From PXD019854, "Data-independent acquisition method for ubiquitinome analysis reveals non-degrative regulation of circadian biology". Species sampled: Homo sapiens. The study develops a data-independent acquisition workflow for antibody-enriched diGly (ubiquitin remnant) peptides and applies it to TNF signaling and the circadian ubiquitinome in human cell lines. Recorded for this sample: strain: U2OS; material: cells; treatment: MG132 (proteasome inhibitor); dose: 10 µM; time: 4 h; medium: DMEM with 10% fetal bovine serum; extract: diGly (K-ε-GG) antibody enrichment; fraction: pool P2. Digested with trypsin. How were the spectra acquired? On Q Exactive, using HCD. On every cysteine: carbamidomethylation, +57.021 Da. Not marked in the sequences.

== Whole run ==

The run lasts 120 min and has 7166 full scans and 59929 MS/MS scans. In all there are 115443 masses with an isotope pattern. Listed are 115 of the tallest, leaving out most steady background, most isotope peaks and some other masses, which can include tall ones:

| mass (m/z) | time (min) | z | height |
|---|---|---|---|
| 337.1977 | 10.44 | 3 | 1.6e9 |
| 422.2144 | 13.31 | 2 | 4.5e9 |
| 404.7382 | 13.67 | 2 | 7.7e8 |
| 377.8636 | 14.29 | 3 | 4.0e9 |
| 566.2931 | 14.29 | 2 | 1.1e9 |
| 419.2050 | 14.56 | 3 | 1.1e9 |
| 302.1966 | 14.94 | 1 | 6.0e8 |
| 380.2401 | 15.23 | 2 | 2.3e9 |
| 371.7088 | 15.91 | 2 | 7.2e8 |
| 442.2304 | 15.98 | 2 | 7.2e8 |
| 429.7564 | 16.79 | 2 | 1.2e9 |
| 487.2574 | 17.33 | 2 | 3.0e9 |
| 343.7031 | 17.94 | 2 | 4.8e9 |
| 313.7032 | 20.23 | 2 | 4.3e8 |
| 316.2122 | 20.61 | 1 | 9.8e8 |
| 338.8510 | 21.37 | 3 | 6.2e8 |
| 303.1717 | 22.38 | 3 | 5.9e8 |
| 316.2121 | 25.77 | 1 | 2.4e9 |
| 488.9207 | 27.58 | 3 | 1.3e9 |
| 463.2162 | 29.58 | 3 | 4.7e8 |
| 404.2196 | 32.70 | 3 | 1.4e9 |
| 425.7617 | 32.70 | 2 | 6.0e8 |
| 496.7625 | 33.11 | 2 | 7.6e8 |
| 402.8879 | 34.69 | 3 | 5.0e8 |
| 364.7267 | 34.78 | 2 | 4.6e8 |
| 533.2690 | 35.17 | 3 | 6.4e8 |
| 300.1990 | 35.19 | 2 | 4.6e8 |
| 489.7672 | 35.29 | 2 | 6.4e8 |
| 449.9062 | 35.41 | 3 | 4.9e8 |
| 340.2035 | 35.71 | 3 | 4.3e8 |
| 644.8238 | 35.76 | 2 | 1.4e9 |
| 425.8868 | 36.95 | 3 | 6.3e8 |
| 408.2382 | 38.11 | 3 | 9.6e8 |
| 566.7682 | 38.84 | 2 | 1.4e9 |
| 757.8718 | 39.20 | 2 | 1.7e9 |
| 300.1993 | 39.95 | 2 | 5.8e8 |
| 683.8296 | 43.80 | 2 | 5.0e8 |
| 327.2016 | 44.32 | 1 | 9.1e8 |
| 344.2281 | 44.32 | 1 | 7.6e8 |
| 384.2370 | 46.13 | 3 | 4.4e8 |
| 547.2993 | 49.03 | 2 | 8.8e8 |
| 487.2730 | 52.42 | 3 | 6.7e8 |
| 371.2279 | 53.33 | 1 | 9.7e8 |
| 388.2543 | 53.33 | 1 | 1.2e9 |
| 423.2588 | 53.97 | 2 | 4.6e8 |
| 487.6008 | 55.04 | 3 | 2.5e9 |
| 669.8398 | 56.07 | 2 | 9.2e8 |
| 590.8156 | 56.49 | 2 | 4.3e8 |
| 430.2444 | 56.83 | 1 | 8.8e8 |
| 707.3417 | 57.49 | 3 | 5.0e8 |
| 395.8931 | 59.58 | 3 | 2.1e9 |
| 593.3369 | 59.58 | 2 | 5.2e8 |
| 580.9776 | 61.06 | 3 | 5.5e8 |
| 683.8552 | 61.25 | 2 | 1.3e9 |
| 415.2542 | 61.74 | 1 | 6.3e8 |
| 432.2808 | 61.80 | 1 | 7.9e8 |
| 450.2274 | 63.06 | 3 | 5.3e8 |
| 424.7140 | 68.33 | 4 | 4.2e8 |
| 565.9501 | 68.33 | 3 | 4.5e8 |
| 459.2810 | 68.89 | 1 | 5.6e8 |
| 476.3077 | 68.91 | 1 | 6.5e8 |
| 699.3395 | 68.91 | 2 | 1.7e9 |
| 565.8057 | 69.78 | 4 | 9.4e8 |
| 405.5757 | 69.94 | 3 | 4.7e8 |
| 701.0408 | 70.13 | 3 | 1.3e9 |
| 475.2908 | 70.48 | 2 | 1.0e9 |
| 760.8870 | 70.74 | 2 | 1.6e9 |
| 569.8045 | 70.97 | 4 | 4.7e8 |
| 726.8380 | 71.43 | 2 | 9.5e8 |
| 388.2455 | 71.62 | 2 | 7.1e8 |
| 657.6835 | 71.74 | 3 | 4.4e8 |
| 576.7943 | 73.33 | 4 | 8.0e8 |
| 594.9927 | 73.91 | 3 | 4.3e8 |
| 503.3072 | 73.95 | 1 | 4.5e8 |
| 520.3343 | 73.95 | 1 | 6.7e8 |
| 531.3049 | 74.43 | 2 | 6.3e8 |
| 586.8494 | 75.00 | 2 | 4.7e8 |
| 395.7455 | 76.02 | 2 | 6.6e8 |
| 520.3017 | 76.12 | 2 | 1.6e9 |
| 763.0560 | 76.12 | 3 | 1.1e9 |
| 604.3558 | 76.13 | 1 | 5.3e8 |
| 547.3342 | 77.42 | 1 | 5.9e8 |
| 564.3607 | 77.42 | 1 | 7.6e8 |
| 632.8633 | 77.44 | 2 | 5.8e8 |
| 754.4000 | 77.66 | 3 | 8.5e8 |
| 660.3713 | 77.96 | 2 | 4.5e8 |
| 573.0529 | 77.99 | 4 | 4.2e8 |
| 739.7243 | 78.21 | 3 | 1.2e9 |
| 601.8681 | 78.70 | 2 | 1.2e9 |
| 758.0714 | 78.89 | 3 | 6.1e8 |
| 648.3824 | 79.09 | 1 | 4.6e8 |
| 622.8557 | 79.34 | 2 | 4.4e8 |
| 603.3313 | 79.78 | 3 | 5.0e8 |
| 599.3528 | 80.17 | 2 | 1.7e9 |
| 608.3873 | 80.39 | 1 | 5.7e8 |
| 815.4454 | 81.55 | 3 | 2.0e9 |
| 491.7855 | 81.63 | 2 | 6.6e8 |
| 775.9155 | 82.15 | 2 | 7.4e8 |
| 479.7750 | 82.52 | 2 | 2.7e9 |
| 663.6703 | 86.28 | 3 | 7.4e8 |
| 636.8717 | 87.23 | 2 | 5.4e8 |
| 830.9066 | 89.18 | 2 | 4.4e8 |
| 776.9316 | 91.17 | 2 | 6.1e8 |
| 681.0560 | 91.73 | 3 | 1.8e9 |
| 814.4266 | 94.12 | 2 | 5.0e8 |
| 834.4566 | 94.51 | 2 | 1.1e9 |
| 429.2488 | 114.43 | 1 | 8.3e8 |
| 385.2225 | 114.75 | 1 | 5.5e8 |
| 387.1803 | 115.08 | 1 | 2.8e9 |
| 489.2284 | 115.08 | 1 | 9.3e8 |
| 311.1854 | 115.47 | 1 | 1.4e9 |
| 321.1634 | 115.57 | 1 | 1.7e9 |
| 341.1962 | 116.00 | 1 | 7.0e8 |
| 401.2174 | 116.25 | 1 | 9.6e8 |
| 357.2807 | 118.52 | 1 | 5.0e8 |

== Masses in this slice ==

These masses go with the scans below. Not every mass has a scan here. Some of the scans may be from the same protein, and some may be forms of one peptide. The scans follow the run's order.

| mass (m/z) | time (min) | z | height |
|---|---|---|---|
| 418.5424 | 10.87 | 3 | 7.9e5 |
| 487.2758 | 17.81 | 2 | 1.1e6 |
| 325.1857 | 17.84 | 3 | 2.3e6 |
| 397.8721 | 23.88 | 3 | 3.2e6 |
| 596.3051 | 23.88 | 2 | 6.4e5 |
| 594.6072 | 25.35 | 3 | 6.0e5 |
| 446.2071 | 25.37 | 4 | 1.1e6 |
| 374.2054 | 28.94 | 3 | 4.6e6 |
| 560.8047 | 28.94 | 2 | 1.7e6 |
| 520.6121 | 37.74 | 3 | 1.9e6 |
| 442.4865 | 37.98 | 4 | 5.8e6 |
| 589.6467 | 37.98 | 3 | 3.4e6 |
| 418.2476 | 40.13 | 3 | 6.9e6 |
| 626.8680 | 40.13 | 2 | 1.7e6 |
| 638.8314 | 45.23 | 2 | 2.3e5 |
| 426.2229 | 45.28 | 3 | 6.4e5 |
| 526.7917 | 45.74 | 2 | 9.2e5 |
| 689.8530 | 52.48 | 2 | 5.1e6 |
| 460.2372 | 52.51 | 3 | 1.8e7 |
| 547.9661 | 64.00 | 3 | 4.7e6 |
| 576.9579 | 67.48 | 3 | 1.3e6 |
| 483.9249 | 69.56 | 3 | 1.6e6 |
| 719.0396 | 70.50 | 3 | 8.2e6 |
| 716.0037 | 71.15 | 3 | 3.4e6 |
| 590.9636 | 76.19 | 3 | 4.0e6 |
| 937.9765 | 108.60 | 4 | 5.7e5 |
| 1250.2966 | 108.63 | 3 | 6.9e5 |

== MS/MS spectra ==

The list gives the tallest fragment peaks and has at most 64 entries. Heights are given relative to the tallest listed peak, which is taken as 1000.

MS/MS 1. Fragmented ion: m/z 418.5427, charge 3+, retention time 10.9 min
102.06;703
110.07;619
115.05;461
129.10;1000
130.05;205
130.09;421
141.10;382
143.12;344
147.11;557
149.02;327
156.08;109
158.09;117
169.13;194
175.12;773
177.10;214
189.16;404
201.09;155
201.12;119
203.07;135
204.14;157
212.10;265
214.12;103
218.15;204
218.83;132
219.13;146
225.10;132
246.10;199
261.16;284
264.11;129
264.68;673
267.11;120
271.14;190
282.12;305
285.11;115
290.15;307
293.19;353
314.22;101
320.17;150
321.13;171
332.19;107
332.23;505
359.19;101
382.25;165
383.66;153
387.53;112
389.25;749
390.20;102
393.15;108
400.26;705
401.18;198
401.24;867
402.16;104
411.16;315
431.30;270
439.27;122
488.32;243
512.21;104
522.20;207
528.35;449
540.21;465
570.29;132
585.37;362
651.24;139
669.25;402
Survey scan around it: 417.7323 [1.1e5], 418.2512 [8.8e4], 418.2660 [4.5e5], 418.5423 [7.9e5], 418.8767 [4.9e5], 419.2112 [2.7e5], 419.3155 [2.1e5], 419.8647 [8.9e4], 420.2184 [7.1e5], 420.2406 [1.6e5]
Candidate: GSHEEEPVK[+114.0429]K (0.99)
Source protein: SWI/SNF-related matrix-associated actin-dependent regulator of chromatin subfamily E member 1-related (HMG20B, Q9P0W2)
Annotation: 102.06 = E immonium, 110.07 = H immonium, 129.10 = y1-H2O, 130.09 = y1-NH3, 147.11 = y1, 264.11 = b3-H2O, 282.12 = b3, 293.19 = y4(2+), 383.66 = b7(2+), 389.25 = y2, 393.15 = b4-H2O, 411.16 = b4, 439.27 = PVK[+114.0429] internal, 488.32 = y3, 512.21 = a5, 522.20 = b5-H2O, 540.21 = b5, 585.37 = y4, 651.24 = b6-H2O, 669.25 = b6

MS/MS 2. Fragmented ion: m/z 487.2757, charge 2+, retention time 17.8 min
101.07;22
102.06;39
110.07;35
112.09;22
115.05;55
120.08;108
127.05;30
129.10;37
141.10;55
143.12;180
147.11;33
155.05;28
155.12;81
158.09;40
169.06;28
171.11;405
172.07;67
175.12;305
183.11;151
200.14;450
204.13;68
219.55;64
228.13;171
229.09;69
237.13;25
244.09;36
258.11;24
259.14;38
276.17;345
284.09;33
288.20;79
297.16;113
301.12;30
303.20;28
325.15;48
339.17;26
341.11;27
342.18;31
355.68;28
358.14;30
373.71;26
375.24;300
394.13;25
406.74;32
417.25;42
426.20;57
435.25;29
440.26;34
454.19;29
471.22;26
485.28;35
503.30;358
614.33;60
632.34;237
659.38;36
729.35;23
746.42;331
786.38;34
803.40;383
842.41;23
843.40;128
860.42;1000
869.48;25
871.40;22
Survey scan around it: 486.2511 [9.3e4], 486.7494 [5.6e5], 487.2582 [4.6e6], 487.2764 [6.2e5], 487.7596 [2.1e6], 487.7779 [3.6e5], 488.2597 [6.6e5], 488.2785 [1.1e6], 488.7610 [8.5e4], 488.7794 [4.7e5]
Candidate: NISK[+114.0429]EIR (0.99)
Source protein: Cytoplasmic dynein 2 heavy chain 1 (DYNC2H1, Q8NCM8)
Annotation: 102.06 = E immonium, 112.09 = R-NH3 immonium, 158.09 = y1-NH3, 175.12 = y1, 200.14 = a2, 228.13 = b2, 288.20 = y2, 297.16 = b3-H2O, 373.71 = y5(2+), 417.25 = y3, 659.38 = y4

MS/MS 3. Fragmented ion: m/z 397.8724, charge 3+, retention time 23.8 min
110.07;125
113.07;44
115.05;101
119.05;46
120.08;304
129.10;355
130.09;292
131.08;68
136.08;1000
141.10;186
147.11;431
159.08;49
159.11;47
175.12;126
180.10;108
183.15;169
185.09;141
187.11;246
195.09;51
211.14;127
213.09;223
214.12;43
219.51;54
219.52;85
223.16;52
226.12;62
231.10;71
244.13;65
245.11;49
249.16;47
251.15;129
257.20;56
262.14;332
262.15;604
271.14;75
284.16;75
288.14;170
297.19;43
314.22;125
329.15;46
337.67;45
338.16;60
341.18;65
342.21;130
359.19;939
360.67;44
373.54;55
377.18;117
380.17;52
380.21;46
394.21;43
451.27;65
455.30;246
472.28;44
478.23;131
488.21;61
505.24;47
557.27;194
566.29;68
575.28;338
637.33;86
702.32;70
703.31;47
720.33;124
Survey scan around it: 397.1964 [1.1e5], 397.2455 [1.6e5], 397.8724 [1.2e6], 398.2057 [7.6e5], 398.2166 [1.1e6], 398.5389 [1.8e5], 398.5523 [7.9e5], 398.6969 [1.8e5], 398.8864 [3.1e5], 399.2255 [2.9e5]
Candidate: FK[+114.0429]DNTIPDK (0.98)
Source protein: M-phase inducer phosphatase 3 (CDC25C, P30307)
Annotation: 120.08 = F immonium, 129.10 = y1-H2O, 130.09 = y1-NH3, 147.11 = y1, 180.10 = y3(2+), 244.13 = y2-H2O, 245.11 = y2-NH3, 262.14 = y2, 341.18 = y3-H2O, 359.19 = y3, 360.67 = b5(2+), 472.28 = y4, 488.21 = b3-NH3, 505.24 = b3, 702.32 = b5-H2O, 703.31 = b5-NH3, 720.33 = b5

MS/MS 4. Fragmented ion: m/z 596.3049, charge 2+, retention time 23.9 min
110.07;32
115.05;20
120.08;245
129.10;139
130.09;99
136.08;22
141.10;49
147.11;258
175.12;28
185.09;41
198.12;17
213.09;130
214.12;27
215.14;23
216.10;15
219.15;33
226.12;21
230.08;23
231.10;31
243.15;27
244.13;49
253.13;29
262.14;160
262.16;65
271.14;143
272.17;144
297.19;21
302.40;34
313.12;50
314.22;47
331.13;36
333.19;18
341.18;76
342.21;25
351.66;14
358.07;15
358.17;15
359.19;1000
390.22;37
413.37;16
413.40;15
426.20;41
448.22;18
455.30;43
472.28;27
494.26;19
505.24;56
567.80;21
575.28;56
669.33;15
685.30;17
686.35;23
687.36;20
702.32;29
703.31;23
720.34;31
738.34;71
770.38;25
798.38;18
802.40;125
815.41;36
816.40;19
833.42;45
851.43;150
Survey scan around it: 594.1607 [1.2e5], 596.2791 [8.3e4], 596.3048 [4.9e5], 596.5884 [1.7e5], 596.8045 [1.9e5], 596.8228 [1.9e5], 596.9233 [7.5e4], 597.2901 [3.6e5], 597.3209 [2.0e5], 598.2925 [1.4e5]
The same neutral mass as scan 3, in a different charge state and at about the same time. The peaks in common include scan 3's b3, b5, y1, y2, y3 and y4.
Candidate: FK[+114.0429]DNTIPDK (0.99)
Source protein: M-phase inducer phosphatase 3 (CDC25C, P30307)
Annotation: 120.08 = F immonium, 129.10 = y1-H2O, 130.09 = y1-NH3, 147.11 = y1, 185.09 = PD-CO internal, 213.09 = PD internal, 215.14 = TI internal, 216.10 = NT internal, 230.08 = DN internal, 244.13 = y2-H2O, 262.14 = y2, 313.12 = DNT-H2O internal, 331.13 = DNT internal, 341.18 = y3-H2O, 351.66 = b5-H2O(2+), 358.17 = K[+114.0429]D internal, 359.19 = y3, 390.22 = b2, 472.28 = y4, 505.24 = b3, 687.36 = y6, 702.32 = b5-H2O, 703.31 = b5-NH3, 720.34 = b5, 802.40 = y7, 815.41 = b6-H2O, 816.40 = b6-NH3, 833.42 = b6

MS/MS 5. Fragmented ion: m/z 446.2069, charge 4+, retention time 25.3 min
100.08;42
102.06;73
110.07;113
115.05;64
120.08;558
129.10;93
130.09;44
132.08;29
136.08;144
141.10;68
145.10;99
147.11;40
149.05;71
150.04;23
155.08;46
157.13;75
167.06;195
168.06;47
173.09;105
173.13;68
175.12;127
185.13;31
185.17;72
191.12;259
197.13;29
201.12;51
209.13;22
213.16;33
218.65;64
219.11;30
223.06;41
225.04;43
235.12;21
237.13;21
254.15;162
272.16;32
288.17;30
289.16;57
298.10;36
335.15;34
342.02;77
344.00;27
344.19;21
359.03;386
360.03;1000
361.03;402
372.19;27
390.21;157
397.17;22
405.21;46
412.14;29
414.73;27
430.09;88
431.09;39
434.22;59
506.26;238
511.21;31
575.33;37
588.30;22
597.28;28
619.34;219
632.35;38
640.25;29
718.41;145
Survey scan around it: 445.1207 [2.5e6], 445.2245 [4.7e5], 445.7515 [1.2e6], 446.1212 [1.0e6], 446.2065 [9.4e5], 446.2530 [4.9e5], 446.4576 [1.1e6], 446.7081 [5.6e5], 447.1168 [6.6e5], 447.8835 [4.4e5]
Candidate: AFNCHVEYEK[+114.0429]TNR (0.99)
Source protein: Neurexophilin-4 (NXPH4, O95158)
Annotation: 102.06 = E immonium, 110.07 = H immonium, 120.08 = F immonium, 136.08 = Y immonium, 175.12 = y1, 191.12 = a2, 219.11 = b2, 289.16 = y2, 390.21 = y3, 397.17 = CHV internal, 412.14 = NCH internal, 511.21 = b8(2+), 632.35 = y4

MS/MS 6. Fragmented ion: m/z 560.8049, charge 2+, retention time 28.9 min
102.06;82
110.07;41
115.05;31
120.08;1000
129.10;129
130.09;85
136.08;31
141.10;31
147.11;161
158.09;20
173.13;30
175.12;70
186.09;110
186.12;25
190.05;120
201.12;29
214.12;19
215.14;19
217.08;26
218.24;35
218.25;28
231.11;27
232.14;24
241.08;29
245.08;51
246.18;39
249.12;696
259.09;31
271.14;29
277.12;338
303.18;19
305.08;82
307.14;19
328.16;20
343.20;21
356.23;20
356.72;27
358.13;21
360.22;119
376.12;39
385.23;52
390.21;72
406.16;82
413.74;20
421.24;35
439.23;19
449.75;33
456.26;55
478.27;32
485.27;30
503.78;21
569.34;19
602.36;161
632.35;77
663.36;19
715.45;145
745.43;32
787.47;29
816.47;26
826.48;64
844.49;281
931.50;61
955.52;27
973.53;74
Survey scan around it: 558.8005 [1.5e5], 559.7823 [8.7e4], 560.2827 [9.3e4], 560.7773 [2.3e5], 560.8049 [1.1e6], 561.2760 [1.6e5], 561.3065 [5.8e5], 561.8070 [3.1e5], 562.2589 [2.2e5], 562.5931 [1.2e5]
Candidate: FEELK[+114.0429]NVK (0.99)
Source protein: Lysine-specific demethylase 4A (KDM4A, O75164)
Annotation: 102.06 = E immonium, 120.08 = F immonium, 129.10 = y1-H2O, 130.09 = y1-NH3, 147.11 = y1, 186.12 = NV-CO internal, 214.12 = NV internal, 241.08 = EE-H2O internal, 246.18 = y2, 249.12 = a2, 259.09 = EE internal, 277.12 = b2, 343.20 = y3-NH3, 356.23 = LK[+114.0429] internal, 360.22 = y3, 406.16 = b3, 413.74 = y6-H2O(2+), 456.26 = K[+114.0429]NV internal, 478.27 = y7-H2O(2+), 485.27 = ELK[+114.0429] internal, 569.34 = LK[+114.0429]NV internal, 602.36 = y4, 715.45 = y5, 826.48 = y6-H2O, 844.49 = y6, 955.52 = y7-H2O, 973.53 = y7

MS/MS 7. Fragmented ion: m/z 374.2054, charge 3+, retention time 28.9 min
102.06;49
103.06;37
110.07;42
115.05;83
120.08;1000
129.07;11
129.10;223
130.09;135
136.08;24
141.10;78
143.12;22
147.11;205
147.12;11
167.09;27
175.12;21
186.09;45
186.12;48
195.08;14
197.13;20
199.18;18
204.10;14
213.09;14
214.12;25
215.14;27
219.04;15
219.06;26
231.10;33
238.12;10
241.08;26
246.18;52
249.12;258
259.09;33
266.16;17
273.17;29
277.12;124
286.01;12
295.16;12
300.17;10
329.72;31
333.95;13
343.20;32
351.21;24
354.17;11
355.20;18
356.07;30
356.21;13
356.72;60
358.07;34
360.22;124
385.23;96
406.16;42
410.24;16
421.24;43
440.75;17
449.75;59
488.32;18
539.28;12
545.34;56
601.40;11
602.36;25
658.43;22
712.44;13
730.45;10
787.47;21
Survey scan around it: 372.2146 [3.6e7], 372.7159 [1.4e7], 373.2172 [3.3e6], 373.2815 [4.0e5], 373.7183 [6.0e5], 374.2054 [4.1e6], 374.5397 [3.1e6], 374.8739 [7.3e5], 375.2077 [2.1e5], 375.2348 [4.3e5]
Same neutral mass as scan 6, at another charge and at about the same time. The peaks in common include scan 6's b2, b3, y1, y2, y3 and y4.
Candidate: FEELK[+114.0429]NVK (0.99)
Source protein: Lysine-specific demethylase 4A (KDM4A, O75164)
Annotation: 102.06 = E immonium, 120.08 = F immonium, 129.10 = y1-H2O, 130.09 = y1-NH3, 147.11 = y1, 186.12 = NV-CO internal, 214.12 = NV internal, 231.10 = EE-CO internal, 241.08 = EE-H2O internal, 246.18 = y2, 249.12 = a2, 259.09 = EE internal, 277.12 = b2, 343.20 = y3-NH3, 360.22 = y3, 406.16 = b3, 602.36 = y4

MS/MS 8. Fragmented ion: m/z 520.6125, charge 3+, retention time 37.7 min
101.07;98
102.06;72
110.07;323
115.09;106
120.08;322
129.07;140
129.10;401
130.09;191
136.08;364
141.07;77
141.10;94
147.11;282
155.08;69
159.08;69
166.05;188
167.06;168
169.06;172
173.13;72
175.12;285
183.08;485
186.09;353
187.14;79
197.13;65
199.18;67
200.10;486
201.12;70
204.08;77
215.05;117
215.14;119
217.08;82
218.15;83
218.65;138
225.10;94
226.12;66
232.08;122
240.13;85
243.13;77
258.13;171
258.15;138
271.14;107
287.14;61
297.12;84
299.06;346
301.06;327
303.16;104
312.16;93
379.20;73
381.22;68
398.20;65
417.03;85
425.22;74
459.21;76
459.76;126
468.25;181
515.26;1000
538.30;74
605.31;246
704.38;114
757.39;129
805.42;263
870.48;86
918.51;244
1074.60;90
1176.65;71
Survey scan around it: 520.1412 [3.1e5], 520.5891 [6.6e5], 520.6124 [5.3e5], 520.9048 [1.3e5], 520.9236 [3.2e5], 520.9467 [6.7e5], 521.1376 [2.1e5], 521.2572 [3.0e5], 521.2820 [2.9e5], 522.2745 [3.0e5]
Candidate: AQGQTGVLTVHSYAK (0.99)
Source protein: Lysine-specific demethylase 4A (KDM4A, O75164)
Annotation: 101.07 = Q immonium, 110.07 = H immonium, 129.10 = y1-H2O, 130.09 = y1-NH3, 136.08 = Y immonium, 147.11 = y1, 183.08 = b2-NH3, 200.10 = b2, 201.12 = y2-NH3, 218.15 = y2, 240.13 = TGV-H2O internal, 258.15 = TGV internal, 287.14 = GQT internal, 303.16 = y5(2+), 381.22 = y3, 425.22 = TVHS internal, 459.76 = y8(2+), 468.25 = y4, 605.31 = y5, 704.38 = y6, 805.42 = y7, 918.51 = y8, 1074.60 = y10

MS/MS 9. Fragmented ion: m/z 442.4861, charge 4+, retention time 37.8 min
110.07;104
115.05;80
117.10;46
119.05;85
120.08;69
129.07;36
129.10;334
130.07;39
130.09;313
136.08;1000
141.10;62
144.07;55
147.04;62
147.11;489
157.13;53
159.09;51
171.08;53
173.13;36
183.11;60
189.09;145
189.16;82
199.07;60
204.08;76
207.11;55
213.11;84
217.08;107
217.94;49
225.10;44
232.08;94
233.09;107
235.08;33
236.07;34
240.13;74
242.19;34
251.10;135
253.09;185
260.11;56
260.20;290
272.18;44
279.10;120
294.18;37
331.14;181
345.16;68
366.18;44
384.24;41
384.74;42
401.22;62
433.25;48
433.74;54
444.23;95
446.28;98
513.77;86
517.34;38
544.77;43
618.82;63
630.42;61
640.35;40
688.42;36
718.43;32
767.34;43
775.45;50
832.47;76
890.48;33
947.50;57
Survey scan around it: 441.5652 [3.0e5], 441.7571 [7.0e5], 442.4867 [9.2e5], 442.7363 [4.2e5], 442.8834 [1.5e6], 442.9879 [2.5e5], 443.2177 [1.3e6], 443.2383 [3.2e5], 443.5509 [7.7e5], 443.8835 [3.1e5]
Candidate: VCALPTVSGK[+114.0429]HQDLK (0.99)
Source protein: M-phase inducer phosphatase 3 (CDC25C, P30307)
Annotation: 110.07 = H immonium, 129.10 = y1-H2O, 130.09 = y1-NH3, 147.11 = y1, 242.19 = y2-H2O, 260.11 = b2, 260.20 = y2, 331.14 = b3, 345.16 = CAL internal, 444.23 = b4, 513.77 = y8(2+), 640.35 = y5

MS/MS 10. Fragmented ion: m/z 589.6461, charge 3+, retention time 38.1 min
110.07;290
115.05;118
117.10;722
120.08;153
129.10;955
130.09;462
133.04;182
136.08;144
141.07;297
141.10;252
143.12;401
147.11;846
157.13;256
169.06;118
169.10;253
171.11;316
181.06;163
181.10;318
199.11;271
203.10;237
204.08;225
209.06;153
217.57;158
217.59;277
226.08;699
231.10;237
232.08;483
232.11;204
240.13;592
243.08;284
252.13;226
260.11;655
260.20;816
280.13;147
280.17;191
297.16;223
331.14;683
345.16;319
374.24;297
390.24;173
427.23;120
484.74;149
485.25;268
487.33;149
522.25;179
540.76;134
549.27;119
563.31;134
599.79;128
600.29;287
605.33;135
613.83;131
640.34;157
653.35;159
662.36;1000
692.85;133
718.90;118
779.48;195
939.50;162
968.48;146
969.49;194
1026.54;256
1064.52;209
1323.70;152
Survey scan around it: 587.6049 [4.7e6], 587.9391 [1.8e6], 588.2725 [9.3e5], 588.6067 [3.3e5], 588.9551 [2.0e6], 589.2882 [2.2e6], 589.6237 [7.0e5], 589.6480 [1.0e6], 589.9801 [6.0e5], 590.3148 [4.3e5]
Same neutral mass as scan 9, in a different charge state and at about the same time. Recurring here: scan 9's b2, b3, y1, y2 and y5.
Candidate: VCALPTVSGK[+114.0429]HQDLK (0.99)
Source protein: M-phase inducer phosphatase 3 (CDC25C, P30307)
Annotation: 110.07 = H immonium, 129.10 = y1-H2O, 130.09 = y1-NH3, 133.04 = C(cam) immonium, 147.11 = y1, 232.11 = a2, 260.11 = b2, 260.20 = y2, 331.14 = b3, 345.16 = CAL internal, 563.31 = y9(2+), 613.83 = y10(2+), 640.34 = y5, 653.35 = y11-H2O(2+), 662.36 = y11(2+), 718.90 = y12(2+), 939.50 = y7, 1026.54 = y8, 1323.70 = y11

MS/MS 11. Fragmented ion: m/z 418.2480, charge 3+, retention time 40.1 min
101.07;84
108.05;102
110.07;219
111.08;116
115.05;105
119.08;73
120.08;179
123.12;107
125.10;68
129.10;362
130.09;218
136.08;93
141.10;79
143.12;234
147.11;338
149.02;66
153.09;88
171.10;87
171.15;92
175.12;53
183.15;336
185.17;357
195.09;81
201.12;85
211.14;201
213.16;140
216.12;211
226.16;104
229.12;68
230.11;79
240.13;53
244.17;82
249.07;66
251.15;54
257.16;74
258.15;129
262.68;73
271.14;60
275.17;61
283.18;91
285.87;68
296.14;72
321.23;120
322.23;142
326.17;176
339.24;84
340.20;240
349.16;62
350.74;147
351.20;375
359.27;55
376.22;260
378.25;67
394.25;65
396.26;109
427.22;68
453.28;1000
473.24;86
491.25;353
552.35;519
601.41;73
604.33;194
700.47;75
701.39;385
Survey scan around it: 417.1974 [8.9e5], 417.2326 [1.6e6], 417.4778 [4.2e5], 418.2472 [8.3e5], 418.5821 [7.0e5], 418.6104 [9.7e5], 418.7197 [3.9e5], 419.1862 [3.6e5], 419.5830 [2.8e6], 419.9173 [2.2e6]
Candidate: K[+114.0429]PIVPLDTQK (0.99)
Source protein: M-phase inducer phosphatase 3 (CDC25C, P30307)
Annotation: 101.07 = Q immonium, 129.10 = y1-H2O, 130.09 = y1-NH3, 147.11 = y1, 183.15 = PI-CO internal, 185.17 = IV-CO internal, 201.12 = LD-CO internal, 211.14 = PI internal, 213.16 = IV internal, 229.12 = LD internal, 230.11 = TQ internal, 257.16 = y2-H2O, 258.15 = y2-NH3, 275.17 = y2, 326.17 = PLD internal, 340.20 = b2, 351.20 = y6(2+), 376.22 = y3, 427.22 = PLDT internal, 453.28 = b3, 473.24 = y4-H2O, 491.25 = y4, 552.35 = b4, 604.33 = y5, 701.39 = y6

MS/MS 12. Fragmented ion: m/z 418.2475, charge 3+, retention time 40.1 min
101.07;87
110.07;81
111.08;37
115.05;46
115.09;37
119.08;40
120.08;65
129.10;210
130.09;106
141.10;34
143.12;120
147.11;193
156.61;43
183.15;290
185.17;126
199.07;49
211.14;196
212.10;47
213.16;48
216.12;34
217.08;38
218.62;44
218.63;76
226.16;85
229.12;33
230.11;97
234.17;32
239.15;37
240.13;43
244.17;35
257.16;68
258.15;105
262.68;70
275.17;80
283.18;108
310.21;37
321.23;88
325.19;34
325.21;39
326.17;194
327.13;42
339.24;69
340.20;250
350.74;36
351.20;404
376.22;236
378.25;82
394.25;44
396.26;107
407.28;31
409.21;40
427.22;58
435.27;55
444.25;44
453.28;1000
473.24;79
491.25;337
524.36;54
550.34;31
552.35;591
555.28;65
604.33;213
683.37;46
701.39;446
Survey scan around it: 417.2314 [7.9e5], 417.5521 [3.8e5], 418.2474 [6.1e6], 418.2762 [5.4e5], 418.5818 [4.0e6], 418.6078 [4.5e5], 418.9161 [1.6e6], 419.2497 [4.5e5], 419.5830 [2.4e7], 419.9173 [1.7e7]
The same precursor as scan 11 and at about the same time. The peaks in common include scan 11's b4, y1, y2, y3, y4, y5, y6 and y6(2+).
Candidate: K[+114.0429]PIVPLDTQK (0.99)
Source protein: M-phase inducer phosphatase 3 (CDC25C, P30307)
Annotation: 101.07 = Q immonium, 129.10 = y1-H2O, 130.09 = y1-NH3, 147.11 = y1, 183.15 = PI-CO internal, 185.17 = IV-CO internal, 199.07 = DT-H2O internal, 211.14 = PI internal, 212.10 = TQ-H2O internal, 213.16 = IV internal, 217.08 = DT internal, 218.63 = b3-NH3(2+), 229.12 = LD internal, 230.11 = TQ internal, 257.16 = y2-H2O, 258.15 = y2-NH3, 275.17 = y2, 310.21 = PIV internal, 325.21 = b5(2+), 326.17 = PLD internal, 340.20 = b2, 351.20 = y6(2+), 376.22 = y3, 427.22 = PLDT internal, 435.27 = b3-H2O, 453.28 = b3, 473.24 = y4-H2O, 491.25 = y4, 524.36 = a4, 552.35 = b4, 555.28 = PLDTQ internal, 604.33 = y5, 683.37 = y6-H2O, 701.39 = y6

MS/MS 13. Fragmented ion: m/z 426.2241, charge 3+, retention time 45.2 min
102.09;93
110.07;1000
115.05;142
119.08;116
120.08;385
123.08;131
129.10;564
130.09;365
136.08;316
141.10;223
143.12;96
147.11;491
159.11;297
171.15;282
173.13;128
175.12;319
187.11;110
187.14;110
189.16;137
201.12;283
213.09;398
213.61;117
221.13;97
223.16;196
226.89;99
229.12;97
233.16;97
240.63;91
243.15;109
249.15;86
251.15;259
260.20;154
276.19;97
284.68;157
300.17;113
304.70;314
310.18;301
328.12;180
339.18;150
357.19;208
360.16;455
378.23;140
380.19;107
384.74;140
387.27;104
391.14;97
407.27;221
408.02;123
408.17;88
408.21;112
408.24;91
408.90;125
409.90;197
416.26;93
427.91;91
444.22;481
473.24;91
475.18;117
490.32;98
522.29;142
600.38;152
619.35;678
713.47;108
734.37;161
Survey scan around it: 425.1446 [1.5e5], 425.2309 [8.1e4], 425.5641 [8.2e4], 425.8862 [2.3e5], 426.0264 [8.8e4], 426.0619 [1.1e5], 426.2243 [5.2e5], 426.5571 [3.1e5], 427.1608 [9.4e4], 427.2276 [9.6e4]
Candidate: K[+114.0429]NSVDPDFLK (0.99)
Source protein: Cytoplasmic dynein 2 heavy chain 1 (DYNC2H1, Q8NCM8)
Annotation: 120.08 = F immonium, 129.10 = y1-H2O, 130.09 = y1-NH3, 147.11 = y1, 213.61 = b3-H2O(2+), 260.20 = y2, 310.18 = y5(2+), 328.12 = DPD internal, 339.18 = b2-H2O, 357.19 = b2, 360.16 = PDF internal, 407.27 = y3, 444.22 = b3, 473.24 = PDFL internal, 475.18 = DPDF internal, 522.29 = y4, 619.35 = y5, 734.37 = y6

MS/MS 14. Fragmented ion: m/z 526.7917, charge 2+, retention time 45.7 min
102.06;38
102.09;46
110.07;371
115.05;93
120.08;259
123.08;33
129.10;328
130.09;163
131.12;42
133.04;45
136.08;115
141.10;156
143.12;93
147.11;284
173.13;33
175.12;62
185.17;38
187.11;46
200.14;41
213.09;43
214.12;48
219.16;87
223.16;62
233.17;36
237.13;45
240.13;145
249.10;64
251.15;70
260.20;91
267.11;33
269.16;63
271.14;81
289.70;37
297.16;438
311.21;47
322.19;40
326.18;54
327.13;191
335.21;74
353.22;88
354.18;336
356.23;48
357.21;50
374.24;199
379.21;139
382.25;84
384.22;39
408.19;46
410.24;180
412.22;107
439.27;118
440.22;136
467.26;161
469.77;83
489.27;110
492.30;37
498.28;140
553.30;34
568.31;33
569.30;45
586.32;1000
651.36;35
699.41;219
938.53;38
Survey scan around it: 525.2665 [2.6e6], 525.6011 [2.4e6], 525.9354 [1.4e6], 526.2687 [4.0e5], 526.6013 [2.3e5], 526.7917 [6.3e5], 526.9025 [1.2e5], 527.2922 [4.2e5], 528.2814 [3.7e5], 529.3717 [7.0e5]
Candidate: [-17.0265]-QK[+114.0429]LPDNLK (0.99)
Source protein: Cytoplasmic dynein 2 heavy chain 1 (DYNC2H1, Q8NCM8)
Annotation: 129.10 = y1-H2O, 130.09 = y1-NH3, 147.11 = y1, 260.20 = y2, 326.18 = a2, 327.13 = PDN internal, 354.18 = b2, 356.23 = y3-H2O, 357.21 = y3-NH3, 374.24 = y3, 439.27 = a3, 440.22 = LPDN internal, 467.26 = b3, 489.27 = y4, 568.31 = y5-H2O, 569.30 = y5-NH3, 586.32 = y5, 699.41 = y6

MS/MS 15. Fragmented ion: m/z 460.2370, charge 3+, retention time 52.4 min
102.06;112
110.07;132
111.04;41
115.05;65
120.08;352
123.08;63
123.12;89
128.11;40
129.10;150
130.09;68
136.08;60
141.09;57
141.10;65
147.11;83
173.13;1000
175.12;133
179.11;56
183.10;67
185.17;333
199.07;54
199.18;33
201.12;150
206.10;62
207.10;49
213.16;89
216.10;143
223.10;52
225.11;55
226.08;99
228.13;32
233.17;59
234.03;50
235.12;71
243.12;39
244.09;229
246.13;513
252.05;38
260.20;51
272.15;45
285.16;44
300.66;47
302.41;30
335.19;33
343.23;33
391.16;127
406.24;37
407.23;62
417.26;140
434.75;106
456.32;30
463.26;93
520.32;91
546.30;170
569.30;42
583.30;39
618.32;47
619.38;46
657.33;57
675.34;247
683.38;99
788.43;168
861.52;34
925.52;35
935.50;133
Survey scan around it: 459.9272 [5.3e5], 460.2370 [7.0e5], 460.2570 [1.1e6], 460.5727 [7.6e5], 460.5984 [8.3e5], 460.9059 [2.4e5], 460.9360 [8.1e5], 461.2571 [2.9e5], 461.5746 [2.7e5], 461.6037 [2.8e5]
Candidate: SLNEFLEEK[+114.0429]R (0.99)
Source protein: Cytoplasmic dynein 2 heavy chain 1 (DYNC2H1, Q8NCM8)
Annotation: 102.06 = E immonium, 120.08 = F immonium, 173.13 = a2, 175.12 = y1, 201.12 = b2, 391.16 = NEF internal, 417.26 = y2, 546.30 = y3, 657.33 = y4-H2O, 675.34 = y4, 788.43 = y5, 935.50 = y6

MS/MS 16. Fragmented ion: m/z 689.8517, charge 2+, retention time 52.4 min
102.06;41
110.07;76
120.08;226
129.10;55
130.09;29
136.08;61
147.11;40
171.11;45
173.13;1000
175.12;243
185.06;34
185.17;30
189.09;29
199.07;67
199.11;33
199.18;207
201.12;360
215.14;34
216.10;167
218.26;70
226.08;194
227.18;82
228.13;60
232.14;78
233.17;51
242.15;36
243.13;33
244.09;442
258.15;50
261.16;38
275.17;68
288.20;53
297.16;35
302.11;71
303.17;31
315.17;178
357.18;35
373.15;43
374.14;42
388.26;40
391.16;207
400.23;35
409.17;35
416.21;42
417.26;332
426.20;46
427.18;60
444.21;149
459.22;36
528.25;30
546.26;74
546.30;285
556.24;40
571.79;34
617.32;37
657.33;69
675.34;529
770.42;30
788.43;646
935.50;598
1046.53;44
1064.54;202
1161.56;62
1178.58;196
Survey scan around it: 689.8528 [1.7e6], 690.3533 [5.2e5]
The same neutral mass as scan 15, in a different charge state and at about the same time. Recurring here: scan 15's b2, y1, y2, y3, y4, y5 and y6.
Candidate: SLNEFLEEK[+114.0429]R (0.99)
Source protein: Cytoplasmic dynein 2 heavy chain 1 (DYNC2H1, Q8NCM8)
Annotation: 102.06 = E immonium, 120.08 = F immonium, 173.13 = a2, 175.12 = y1, 201.12 = b2, 215.14 = LE-CO internal, 216.10 = NE-CO internal, 226.08 = NE-H2O internal, 228.13 = LN internal, 233.17 = FL-CO internal, 243.13 = LE internal, 244.09 = NE internal, 261.16 = FL internal, 297.16 = b3-H2O, 315.17 = b3, 357.18 = LNE internal, 373.15 = NEF-H2O internal, 391.16 = NEF internal, 400.23 = y2-NH3, 416.21 = a4, 417.26 = y2, 426.20 = b4-H2O, 427.18 = b4-NH3, 444.21 = b4, 546.30 = y3, 657.33 = y4-H2O, 675.34 = y4, 770.42 = y5-H2O, 788.43 = y5, 935.50 = y6, 1046.53 = y7-H2O, 1064.54 = y7, 1161.56 = y8-NH3, 1178.58 = y8

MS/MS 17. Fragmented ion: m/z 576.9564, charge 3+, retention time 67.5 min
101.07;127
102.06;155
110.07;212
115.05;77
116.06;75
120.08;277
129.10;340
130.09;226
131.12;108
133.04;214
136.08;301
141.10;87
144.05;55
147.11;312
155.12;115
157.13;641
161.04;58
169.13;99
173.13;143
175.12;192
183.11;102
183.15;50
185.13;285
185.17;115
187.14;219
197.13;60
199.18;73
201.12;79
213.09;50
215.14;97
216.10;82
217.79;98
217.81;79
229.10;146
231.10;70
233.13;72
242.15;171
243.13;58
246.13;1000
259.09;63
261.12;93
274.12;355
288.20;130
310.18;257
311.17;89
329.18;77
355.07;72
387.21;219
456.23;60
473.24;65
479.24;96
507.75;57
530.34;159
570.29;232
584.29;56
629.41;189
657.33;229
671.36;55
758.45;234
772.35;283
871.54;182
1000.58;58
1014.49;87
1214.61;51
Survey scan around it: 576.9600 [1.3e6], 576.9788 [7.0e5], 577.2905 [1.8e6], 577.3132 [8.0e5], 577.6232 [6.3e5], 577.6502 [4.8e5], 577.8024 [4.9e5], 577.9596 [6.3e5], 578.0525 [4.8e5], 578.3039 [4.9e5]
Candidate: CLLQSLK[+114.0429]DSPYYK (0.90)
Source protein: Cytoplasmic dynein 2 heavy chain 1 (DYNC2H1, Q8NCM8)
Annotation: 101.07 = Q immonium, 129.10 = y1-H2O, 130.09 = y1-NH3, 133.04 = a1, 136.08 = Y immonium, 147.11 = y1, 246.13 = a2, 274.12 = b2, 310.18 = y2, 311.17 = LQS-H2O internal, 329.18 = LQS internal, 387.21 = b3, 473.24 = y3, 507.75 = y7(2+), 570.29 = y4, 584.29 = b5-H2O, 657.33 = y5, 772.35 = y6, 1014.49 = y7, 1214.61 = y9

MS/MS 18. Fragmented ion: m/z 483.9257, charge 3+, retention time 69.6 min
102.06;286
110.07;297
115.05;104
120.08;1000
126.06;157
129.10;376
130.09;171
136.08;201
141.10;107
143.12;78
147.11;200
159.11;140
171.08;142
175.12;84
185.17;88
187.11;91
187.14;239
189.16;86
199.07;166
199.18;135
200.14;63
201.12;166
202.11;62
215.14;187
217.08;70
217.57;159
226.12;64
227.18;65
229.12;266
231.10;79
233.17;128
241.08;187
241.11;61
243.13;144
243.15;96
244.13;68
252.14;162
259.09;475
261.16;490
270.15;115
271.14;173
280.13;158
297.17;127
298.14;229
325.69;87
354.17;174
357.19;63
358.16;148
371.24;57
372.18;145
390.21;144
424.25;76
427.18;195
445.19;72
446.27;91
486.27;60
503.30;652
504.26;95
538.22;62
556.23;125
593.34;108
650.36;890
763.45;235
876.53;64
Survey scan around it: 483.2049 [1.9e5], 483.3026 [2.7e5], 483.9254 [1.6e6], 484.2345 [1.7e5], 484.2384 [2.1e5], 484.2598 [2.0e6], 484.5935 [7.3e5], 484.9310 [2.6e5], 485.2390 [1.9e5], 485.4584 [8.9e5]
Candidate: ESVEELLFK[+114.0429]NK (0.99)
Source protein: Cytoplasmic dynein 2 heavy chain 1 (DYNC2H1, Q8NCM8)
Annotation: 102.06 = a1, 120.08 = F immonium, 129.10 = y1-H2O, 130.09 = y1-NH3, 147.11 = y1, 159.11 = SV-CO internal, 187.11 = SV internal, 199.07 = b2-H2O, 199.18 = LL-CO internal, 201.12 = VE-CO internal, 215.14 = EL-CO internal, 217.08 = b2, 227.18 = LL internal, 229.12 = VE internal, 231.10 = EE-CO internal, 241.08 = EE-H2O internal, 243.13 = EL internal, 243.15 = y2-H2O, 244.13 = y2-NH3, 259.09 = EE internal, 261.16 = y2, 298.14 = b3-H2O, 325.69 = y4(2+), 354.17 = EEL-H2O internal, 357.19 = K[+114.0429]N internal, 358.16 = VEE internal, 372.18 = EEL internal, 390.21 = FK[+114.0429] internal, 427.18 = b4-H2O, 445.19 = b4, 486.27 = y3-NH3, 503.30 = y3, 504.26 = FK[+114.0429]N internal, 556.23 = b5-H2O, 650.36 = y4, 763.45 = y5, 876.53 = y6

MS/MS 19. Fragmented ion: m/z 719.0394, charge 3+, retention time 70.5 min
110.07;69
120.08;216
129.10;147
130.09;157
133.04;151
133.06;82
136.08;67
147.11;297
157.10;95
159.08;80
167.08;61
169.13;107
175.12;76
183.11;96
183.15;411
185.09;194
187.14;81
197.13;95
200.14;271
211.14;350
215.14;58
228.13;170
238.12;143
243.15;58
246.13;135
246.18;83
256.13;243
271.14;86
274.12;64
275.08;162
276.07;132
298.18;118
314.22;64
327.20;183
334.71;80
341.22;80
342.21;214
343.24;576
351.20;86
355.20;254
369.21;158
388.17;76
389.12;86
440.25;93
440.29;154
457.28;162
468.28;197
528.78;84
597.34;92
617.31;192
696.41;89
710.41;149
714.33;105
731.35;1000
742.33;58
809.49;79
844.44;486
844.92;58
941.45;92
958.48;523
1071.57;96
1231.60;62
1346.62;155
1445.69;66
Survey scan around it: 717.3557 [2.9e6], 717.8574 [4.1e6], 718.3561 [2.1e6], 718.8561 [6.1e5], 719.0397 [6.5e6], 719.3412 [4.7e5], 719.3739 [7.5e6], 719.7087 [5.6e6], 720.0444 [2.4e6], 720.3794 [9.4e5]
Candidate: LPSAVK[+114.0429]VDCLNINCNPVK (0.99)
Source protein: Cytoplasmic dynein 2 heavy chain 1 (DYNC2H1, Q8NCM8)
Annotation: 129.10 = y1-H2O, 130.09 = y1-NH3, 133.04 = C(cam) immonium, 147.11 = y1, 157.10 = PS-CO internal, 159.08 = SA internal, 167.08 = PS-H2O internal, 169.13 = PV-CO internal, 183.15 = a2, 185.09 = PS internal, 197.13 = PV internal, 200.14 = LN-CO internal, 211.14 = b2, 228.13 = LN internal, 238.12 = PSA-H2O internal, 246.13 = CL-CO internal, 246.18 = y2, 256.13 = PSA internal, 274.12 = CL internal, 275.08 = NC internal, 276.07 = DC internal, 298.18 = b3, 314.22 = VK[+114.0429]-CO internal, 341.22 = a4, 342.21 = VK[+114.0429] internal, 343.24 = y3, 351.20 = b4-H2O, 355.20 = PSAV internal, 369.21 = b4, 388.17 = CLN internal, 389.12 = NCN internal, 440.25 = y4-NH3, 440.29 = a5, 457.28 = y4, 468.28 = b5, 597.34 = PSAVK[+114.0429] internal, 617.31 = y5, 696.41 = PSAVK[+114.0429]V internal, 714.33 = y6-NH3, 731.35 = y6, 809.49 = b7, 844.44 = y7, 941.45 = y8-NH3, 958.48 = y8, 1071.57 = y9, 1231.60 = y10, 1346.62 = y11, 1445.69 = y12

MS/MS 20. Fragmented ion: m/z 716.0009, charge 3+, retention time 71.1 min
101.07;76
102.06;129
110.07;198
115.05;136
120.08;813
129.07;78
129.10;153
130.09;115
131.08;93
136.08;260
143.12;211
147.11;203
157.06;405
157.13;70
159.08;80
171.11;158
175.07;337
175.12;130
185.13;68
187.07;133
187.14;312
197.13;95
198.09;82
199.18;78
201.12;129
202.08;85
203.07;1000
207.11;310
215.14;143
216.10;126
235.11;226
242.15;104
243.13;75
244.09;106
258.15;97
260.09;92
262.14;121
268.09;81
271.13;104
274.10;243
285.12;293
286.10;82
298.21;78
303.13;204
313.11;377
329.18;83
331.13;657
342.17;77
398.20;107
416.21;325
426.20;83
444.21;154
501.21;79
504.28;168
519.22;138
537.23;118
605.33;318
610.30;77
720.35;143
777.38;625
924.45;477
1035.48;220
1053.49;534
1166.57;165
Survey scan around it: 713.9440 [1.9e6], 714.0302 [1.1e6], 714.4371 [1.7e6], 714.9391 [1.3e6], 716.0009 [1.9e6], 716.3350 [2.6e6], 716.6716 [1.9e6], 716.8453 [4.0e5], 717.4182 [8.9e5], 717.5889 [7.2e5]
Candidate: SDAGISFSNTIEFGDTK[+114.0429]DK (0.99)
Source protein: Cytoplasmic dynein 2 heavy chain 1 (DYNC2H1, Q8NCM8)
Annotation: 101.07 = AG-CO internal, 102.06 = E immonium, 120.08 = F immonium, 129.07 = AG internal, 129.10 = y1-H2O, 130.09 = y1-NH3, 143.12 = GI-CO internal, 147.11 = y1, 159.08 = DA-CO internal, 171.11 = GI internal, 175.07 = a2, 187.07 = DA internal, 187.14 = TI-CO internal, 197.13 = TI-H2O internal, 198.09 = NT-H2O internal, 201.12 = IS internal, 202.08 = SN internal, 203.07 = b2, 207.11 = SF-CO internal, 215.14 = TI internal, 216.10 = NT internal, 235.11 = SF internal, 242.15 = AGI internal, 243.13 = IE internal, 244.09 = DAG internal, 258.15 = GIS internal, 262.14 = y2, 274.10 = b3, 303.13 = a4, 313.11 = b4-H2O, 329.18 = NTI internal, 331.13 = b4, 416.21 = a5, 426.20 = b5-H2O, 444.21 = b5, 504.28 = y3, 605.33 = y4, 720.35 = y5, 777.38 = y6, 924.45 = y7, 1035.48 = y8-H2O, 1053.49 = y8, 1166.57 = y9

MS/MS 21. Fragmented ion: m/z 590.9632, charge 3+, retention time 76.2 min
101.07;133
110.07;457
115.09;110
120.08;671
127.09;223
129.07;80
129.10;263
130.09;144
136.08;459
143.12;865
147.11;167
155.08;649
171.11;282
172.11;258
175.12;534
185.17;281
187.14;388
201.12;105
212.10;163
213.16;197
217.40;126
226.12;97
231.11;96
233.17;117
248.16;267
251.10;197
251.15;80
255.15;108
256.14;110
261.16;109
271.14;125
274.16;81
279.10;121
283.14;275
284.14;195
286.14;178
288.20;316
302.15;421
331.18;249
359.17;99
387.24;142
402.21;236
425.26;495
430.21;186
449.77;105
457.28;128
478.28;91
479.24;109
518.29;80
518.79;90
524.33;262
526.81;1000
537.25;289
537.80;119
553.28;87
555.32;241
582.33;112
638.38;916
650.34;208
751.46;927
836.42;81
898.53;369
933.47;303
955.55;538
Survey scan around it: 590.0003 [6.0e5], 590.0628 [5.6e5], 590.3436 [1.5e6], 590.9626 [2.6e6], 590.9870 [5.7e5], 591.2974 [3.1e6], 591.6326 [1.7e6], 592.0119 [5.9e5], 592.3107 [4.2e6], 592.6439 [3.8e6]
Candidate: GLDYFK[+114.0429]PWLSSDTK (0.99)
Source protein: Cytoplasmic dynein 2 heavy chain 1 (DYNC2H1, Q8NCM8)
Annotation: 120.08 = F immonium, 129.10 = y1-H2O, 130.09 = y1-NH3, 136.08 = Y immonium, 143.12 = a2, 147.11 = y1, 171.11 = b2, 248.16 = y2, 286.14 = b3, 537.25 = y5, 553.28 = YFK[+114.0429] internal, 650.34 = y6, 836.42 = y7, 933.47 = y8

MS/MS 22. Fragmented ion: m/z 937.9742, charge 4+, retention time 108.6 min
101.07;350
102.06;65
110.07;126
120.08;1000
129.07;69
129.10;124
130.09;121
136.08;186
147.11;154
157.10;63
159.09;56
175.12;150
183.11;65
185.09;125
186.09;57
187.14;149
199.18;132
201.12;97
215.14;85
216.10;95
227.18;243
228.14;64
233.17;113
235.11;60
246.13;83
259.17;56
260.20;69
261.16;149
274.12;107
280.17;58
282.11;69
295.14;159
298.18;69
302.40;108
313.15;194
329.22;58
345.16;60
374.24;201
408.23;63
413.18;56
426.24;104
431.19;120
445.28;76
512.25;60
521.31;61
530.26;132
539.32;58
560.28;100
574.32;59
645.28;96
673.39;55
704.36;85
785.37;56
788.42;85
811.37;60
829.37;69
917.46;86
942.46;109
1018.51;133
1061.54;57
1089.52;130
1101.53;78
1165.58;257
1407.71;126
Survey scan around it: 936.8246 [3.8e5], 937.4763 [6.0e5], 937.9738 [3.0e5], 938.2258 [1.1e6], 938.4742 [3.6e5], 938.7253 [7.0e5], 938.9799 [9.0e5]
Candidate: SSQGAVDPSLFPSQILCLAEQIK[+114.0429]FTEDVENAIK (0.99)
Source protein: Cytoplasmic dynein 2 heavy chain 1 (DYNC2H1, Q8NCM8)
Annotation: 101.07 = Q immonium, 102.06 = E immonium, 120.08 = F immonium, 129.07 = GA internal, 129.10 = y1-H2O, 130.09 = y1-NH3, 147.11 = y1, 157.10 = PS-CO internal, 183.11 = SL-H2O internal, 185.09 = PS internal, 186.09 = QG internal, 199.18 = IL-CO internal, 201.12 = SL internal, 216.10 = SQ internal, 227.18 = IL internal, 228.14 = GAV internal, 233.17 = LF-CO internal, 246.13 = LC-CO internal, 260.20 = y2, 261.16 = LF internal, 274.12 = LC internal, 280.17 = PSL-H2O internal, 295.14 = PSQ-H2O internal, 298.18 = PSL internal, 313.15 = PSQ internal, 345.16 = CLA internal, 413.18 = b5-H2O, 426.24 = PSQI internal, 431.19 = b5, 445.28 = y4, 512.25 = b6-H2O, 530.26 = b6, 539.32 = PSQIL internal, 574.32 = y5, 645.28 = b7, 673.39 = y6, 704.36 = y11(2+), 788.42 = y7, 811.37 = b9-H2O, 829.37 = b9, 917.46 = y8, 942.46 = b10, 1018.51 = y9, 1061.54 = y17(2+), 1089.52 = b11, 1165.58 = y10, 1407.71 = y11

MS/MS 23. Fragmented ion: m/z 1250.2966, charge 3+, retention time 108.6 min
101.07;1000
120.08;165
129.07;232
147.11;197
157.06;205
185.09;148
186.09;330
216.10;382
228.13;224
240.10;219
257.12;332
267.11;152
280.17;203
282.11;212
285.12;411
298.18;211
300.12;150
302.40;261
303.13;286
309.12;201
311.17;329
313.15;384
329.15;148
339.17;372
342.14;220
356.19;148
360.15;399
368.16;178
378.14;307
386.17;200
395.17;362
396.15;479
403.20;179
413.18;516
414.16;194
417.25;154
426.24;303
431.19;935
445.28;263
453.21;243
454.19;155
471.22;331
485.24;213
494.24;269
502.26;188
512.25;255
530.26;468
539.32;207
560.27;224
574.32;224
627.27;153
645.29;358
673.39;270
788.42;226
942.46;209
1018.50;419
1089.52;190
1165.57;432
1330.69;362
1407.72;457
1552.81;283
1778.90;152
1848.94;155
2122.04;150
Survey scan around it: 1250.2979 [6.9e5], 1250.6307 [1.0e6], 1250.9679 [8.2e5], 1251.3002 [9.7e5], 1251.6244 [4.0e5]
The same neutral mass as scan 22, at another charge and at about the same time. The peaks in common include scan 22's y1, y4, y5, y6, y7, y9, y10 and y11.
Candidate: SSQGAVDPSLFPSQILCLAEQIK[+114.0429]FTEDVENAIK (0.99)
Source protein: Cytoplasmic dynein 2 heavy chain 1 (DYNC2H1, Q8NCM8)
Annotation: 101.07 = Q immonium, 120.08 = F immonium, 129.07 = GA internal, 147.11 = y1, 157.06 = b2-H2O, 185.09 = PS internal, 186.09 = QG internal, 216.10 = SQ internal, 228.13 = GAV internal, 257.12 = QGA internal, 280.17 = PSL-H2O internal, 282.11 = DPS-H2O internal, 285.12 = b3-H2O, 298.18 = PSL internal, 300.12 = DPS internal, 303.13 = b3, 313.15 = PSQ internal, 329.15 = AEQ internal, 342.14 = b4-H2O, 356.19 = QGAV internal, 360.15 = b4, 403.20 = a5, 413.18 = b5-H2O, 414.16 = b5-NH3, 426.24 = PSQI internal, 431.19 = b5, 445.28 = y4, 502.26 = a6, 512.25 = b6-H2O, 530.26 = b6, 539.32 = PSQIL internal, 574.32 = y5, 627.27 = b7-H2O, 645.29 = b7, 673.39 = y6, 788.42 = y7, 942.46 = b10, 1018.50 = y9, 1089.52 = b11, 1165.57 = y10, 1330.69 = y22(2+), 1407.72 = y11, 1552.81 = y26(2+), 1778.90 = y31-H2O(2+), 1848.94 = y15, 2122.04 = y17

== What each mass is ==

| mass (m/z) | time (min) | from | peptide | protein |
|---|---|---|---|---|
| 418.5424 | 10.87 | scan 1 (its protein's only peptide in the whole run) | GSHEEEPVK[+114.0429]K | HMG20B (rests on one peptide) |
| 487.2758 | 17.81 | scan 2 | NISK[+114.0429]EIR | DYNC2H1 |
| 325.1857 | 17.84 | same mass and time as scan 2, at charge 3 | NISK[+114.0429]EIR | DYNC2H1 |
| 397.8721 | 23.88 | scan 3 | FK[+114.0429]DNTIPDK | CDC25C |
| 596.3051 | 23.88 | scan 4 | FK[+114.0429]DNTIPDK | CDC25C |
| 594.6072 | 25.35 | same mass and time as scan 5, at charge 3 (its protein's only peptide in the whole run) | AFNCHVEYEK[+114.0429]TNR | NXPH4 (rests on one peptide) |
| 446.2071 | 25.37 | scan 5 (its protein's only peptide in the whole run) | AFNCHVEYEK[+114.0429]TNR | NXPH4 (rests on one peptide) |
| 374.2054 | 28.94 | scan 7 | FEELK[+114.0429]NVK | KDM4A |
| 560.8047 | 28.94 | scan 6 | FEELK[+114.0429]NVK | KDM4A |
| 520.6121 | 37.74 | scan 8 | AQGQTGVLTVHSYAK | KDM4A |
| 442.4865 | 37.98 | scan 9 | VCALPTVSGK[+114.0429]HQDLK | CDC25C |
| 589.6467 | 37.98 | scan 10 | VCALPTVSGK[+114.0429]HQDLK | CDC25C |
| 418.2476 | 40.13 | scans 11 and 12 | K[+114.0429]PIVPLDTQK | CDC25C |
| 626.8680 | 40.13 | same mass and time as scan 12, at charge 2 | K[+114.0429]PIVPLDTQK | CDC25C |
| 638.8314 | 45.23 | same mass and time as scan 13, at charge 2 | K[+114.0429]NSVDPDFLK | DYNC2H1 |
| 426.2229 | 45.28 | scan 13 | K[+114.0429]NSVDPDFLK | DYNC2H1 |
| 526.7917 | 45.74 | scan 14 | [-17.0265]-QK[+114.0429]LPDNLK | DYNC2H1 |
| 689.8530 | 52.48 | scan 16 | SLNEFLEEK[+114.0429]R | DYNC2H1 |
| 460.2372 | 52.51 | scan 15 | SLNEFLEEK[+114.0429]R | DYNC2H1 |
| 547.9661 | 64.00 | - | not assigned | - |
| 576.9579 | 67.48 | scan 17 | CLLQSLK[+114.0429]DSPYYK | DYNC2H1 |
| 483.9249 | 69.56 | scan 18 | ESVEELLFK[+114.0429]NK | DYNC2H1 |
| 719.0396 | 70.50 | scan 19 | LPSAVK[+114.0429]VDCLNINCNPVK | DYNC2H1 |
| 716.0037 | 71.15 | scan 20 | SDAGISFSNTIEFGDTK[+114.0429]DK | DYNC2H1 |
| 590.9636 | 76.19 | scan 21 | GLDYFK[+114.0429]PWLSSDTK | DYNC2H1 |
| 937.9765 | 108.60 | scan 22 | SSQGAVDPSLFPSQILCLAEQIK[+114.0429]FTEDVENAIK | DYNC2H1 |
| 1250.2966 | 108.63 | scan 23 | SSQGAVDPSLFPSQILCLAEQIK[+114.0429]FTEDVENAIK | DYNC2H1 |

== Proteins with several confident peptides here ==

- Scans 2, 13, 14, 15, 16, 17, 18, 19, 20, 21, 22 and 23: 10 peptides of Cytoplasmic dynein 2 heavy chain 1 (DYNC2H1, Q8NCM8). These scans cover residues 56-74, 899-916, 1307-1319, 1414-1423, 1524-1556, 1802-1809, 2271-2284, 2844-2853 and 3054-3071 of its 4307 residues.
- Scans 3, 4, 9, 10, 11 and 12: 3 peptides of M-phase inducer phosphatase 3 (CDC25C, P30307). These scans cover residues 232-240, 289-303 and 360-369 of its 473 residues.
- Scans 6, 7 and 8: 2 peptides of Lysine-specific demethylase 4A (KDM4A, O75164). These scans cover residues 464-471 and 535-549 of its 1064 residues.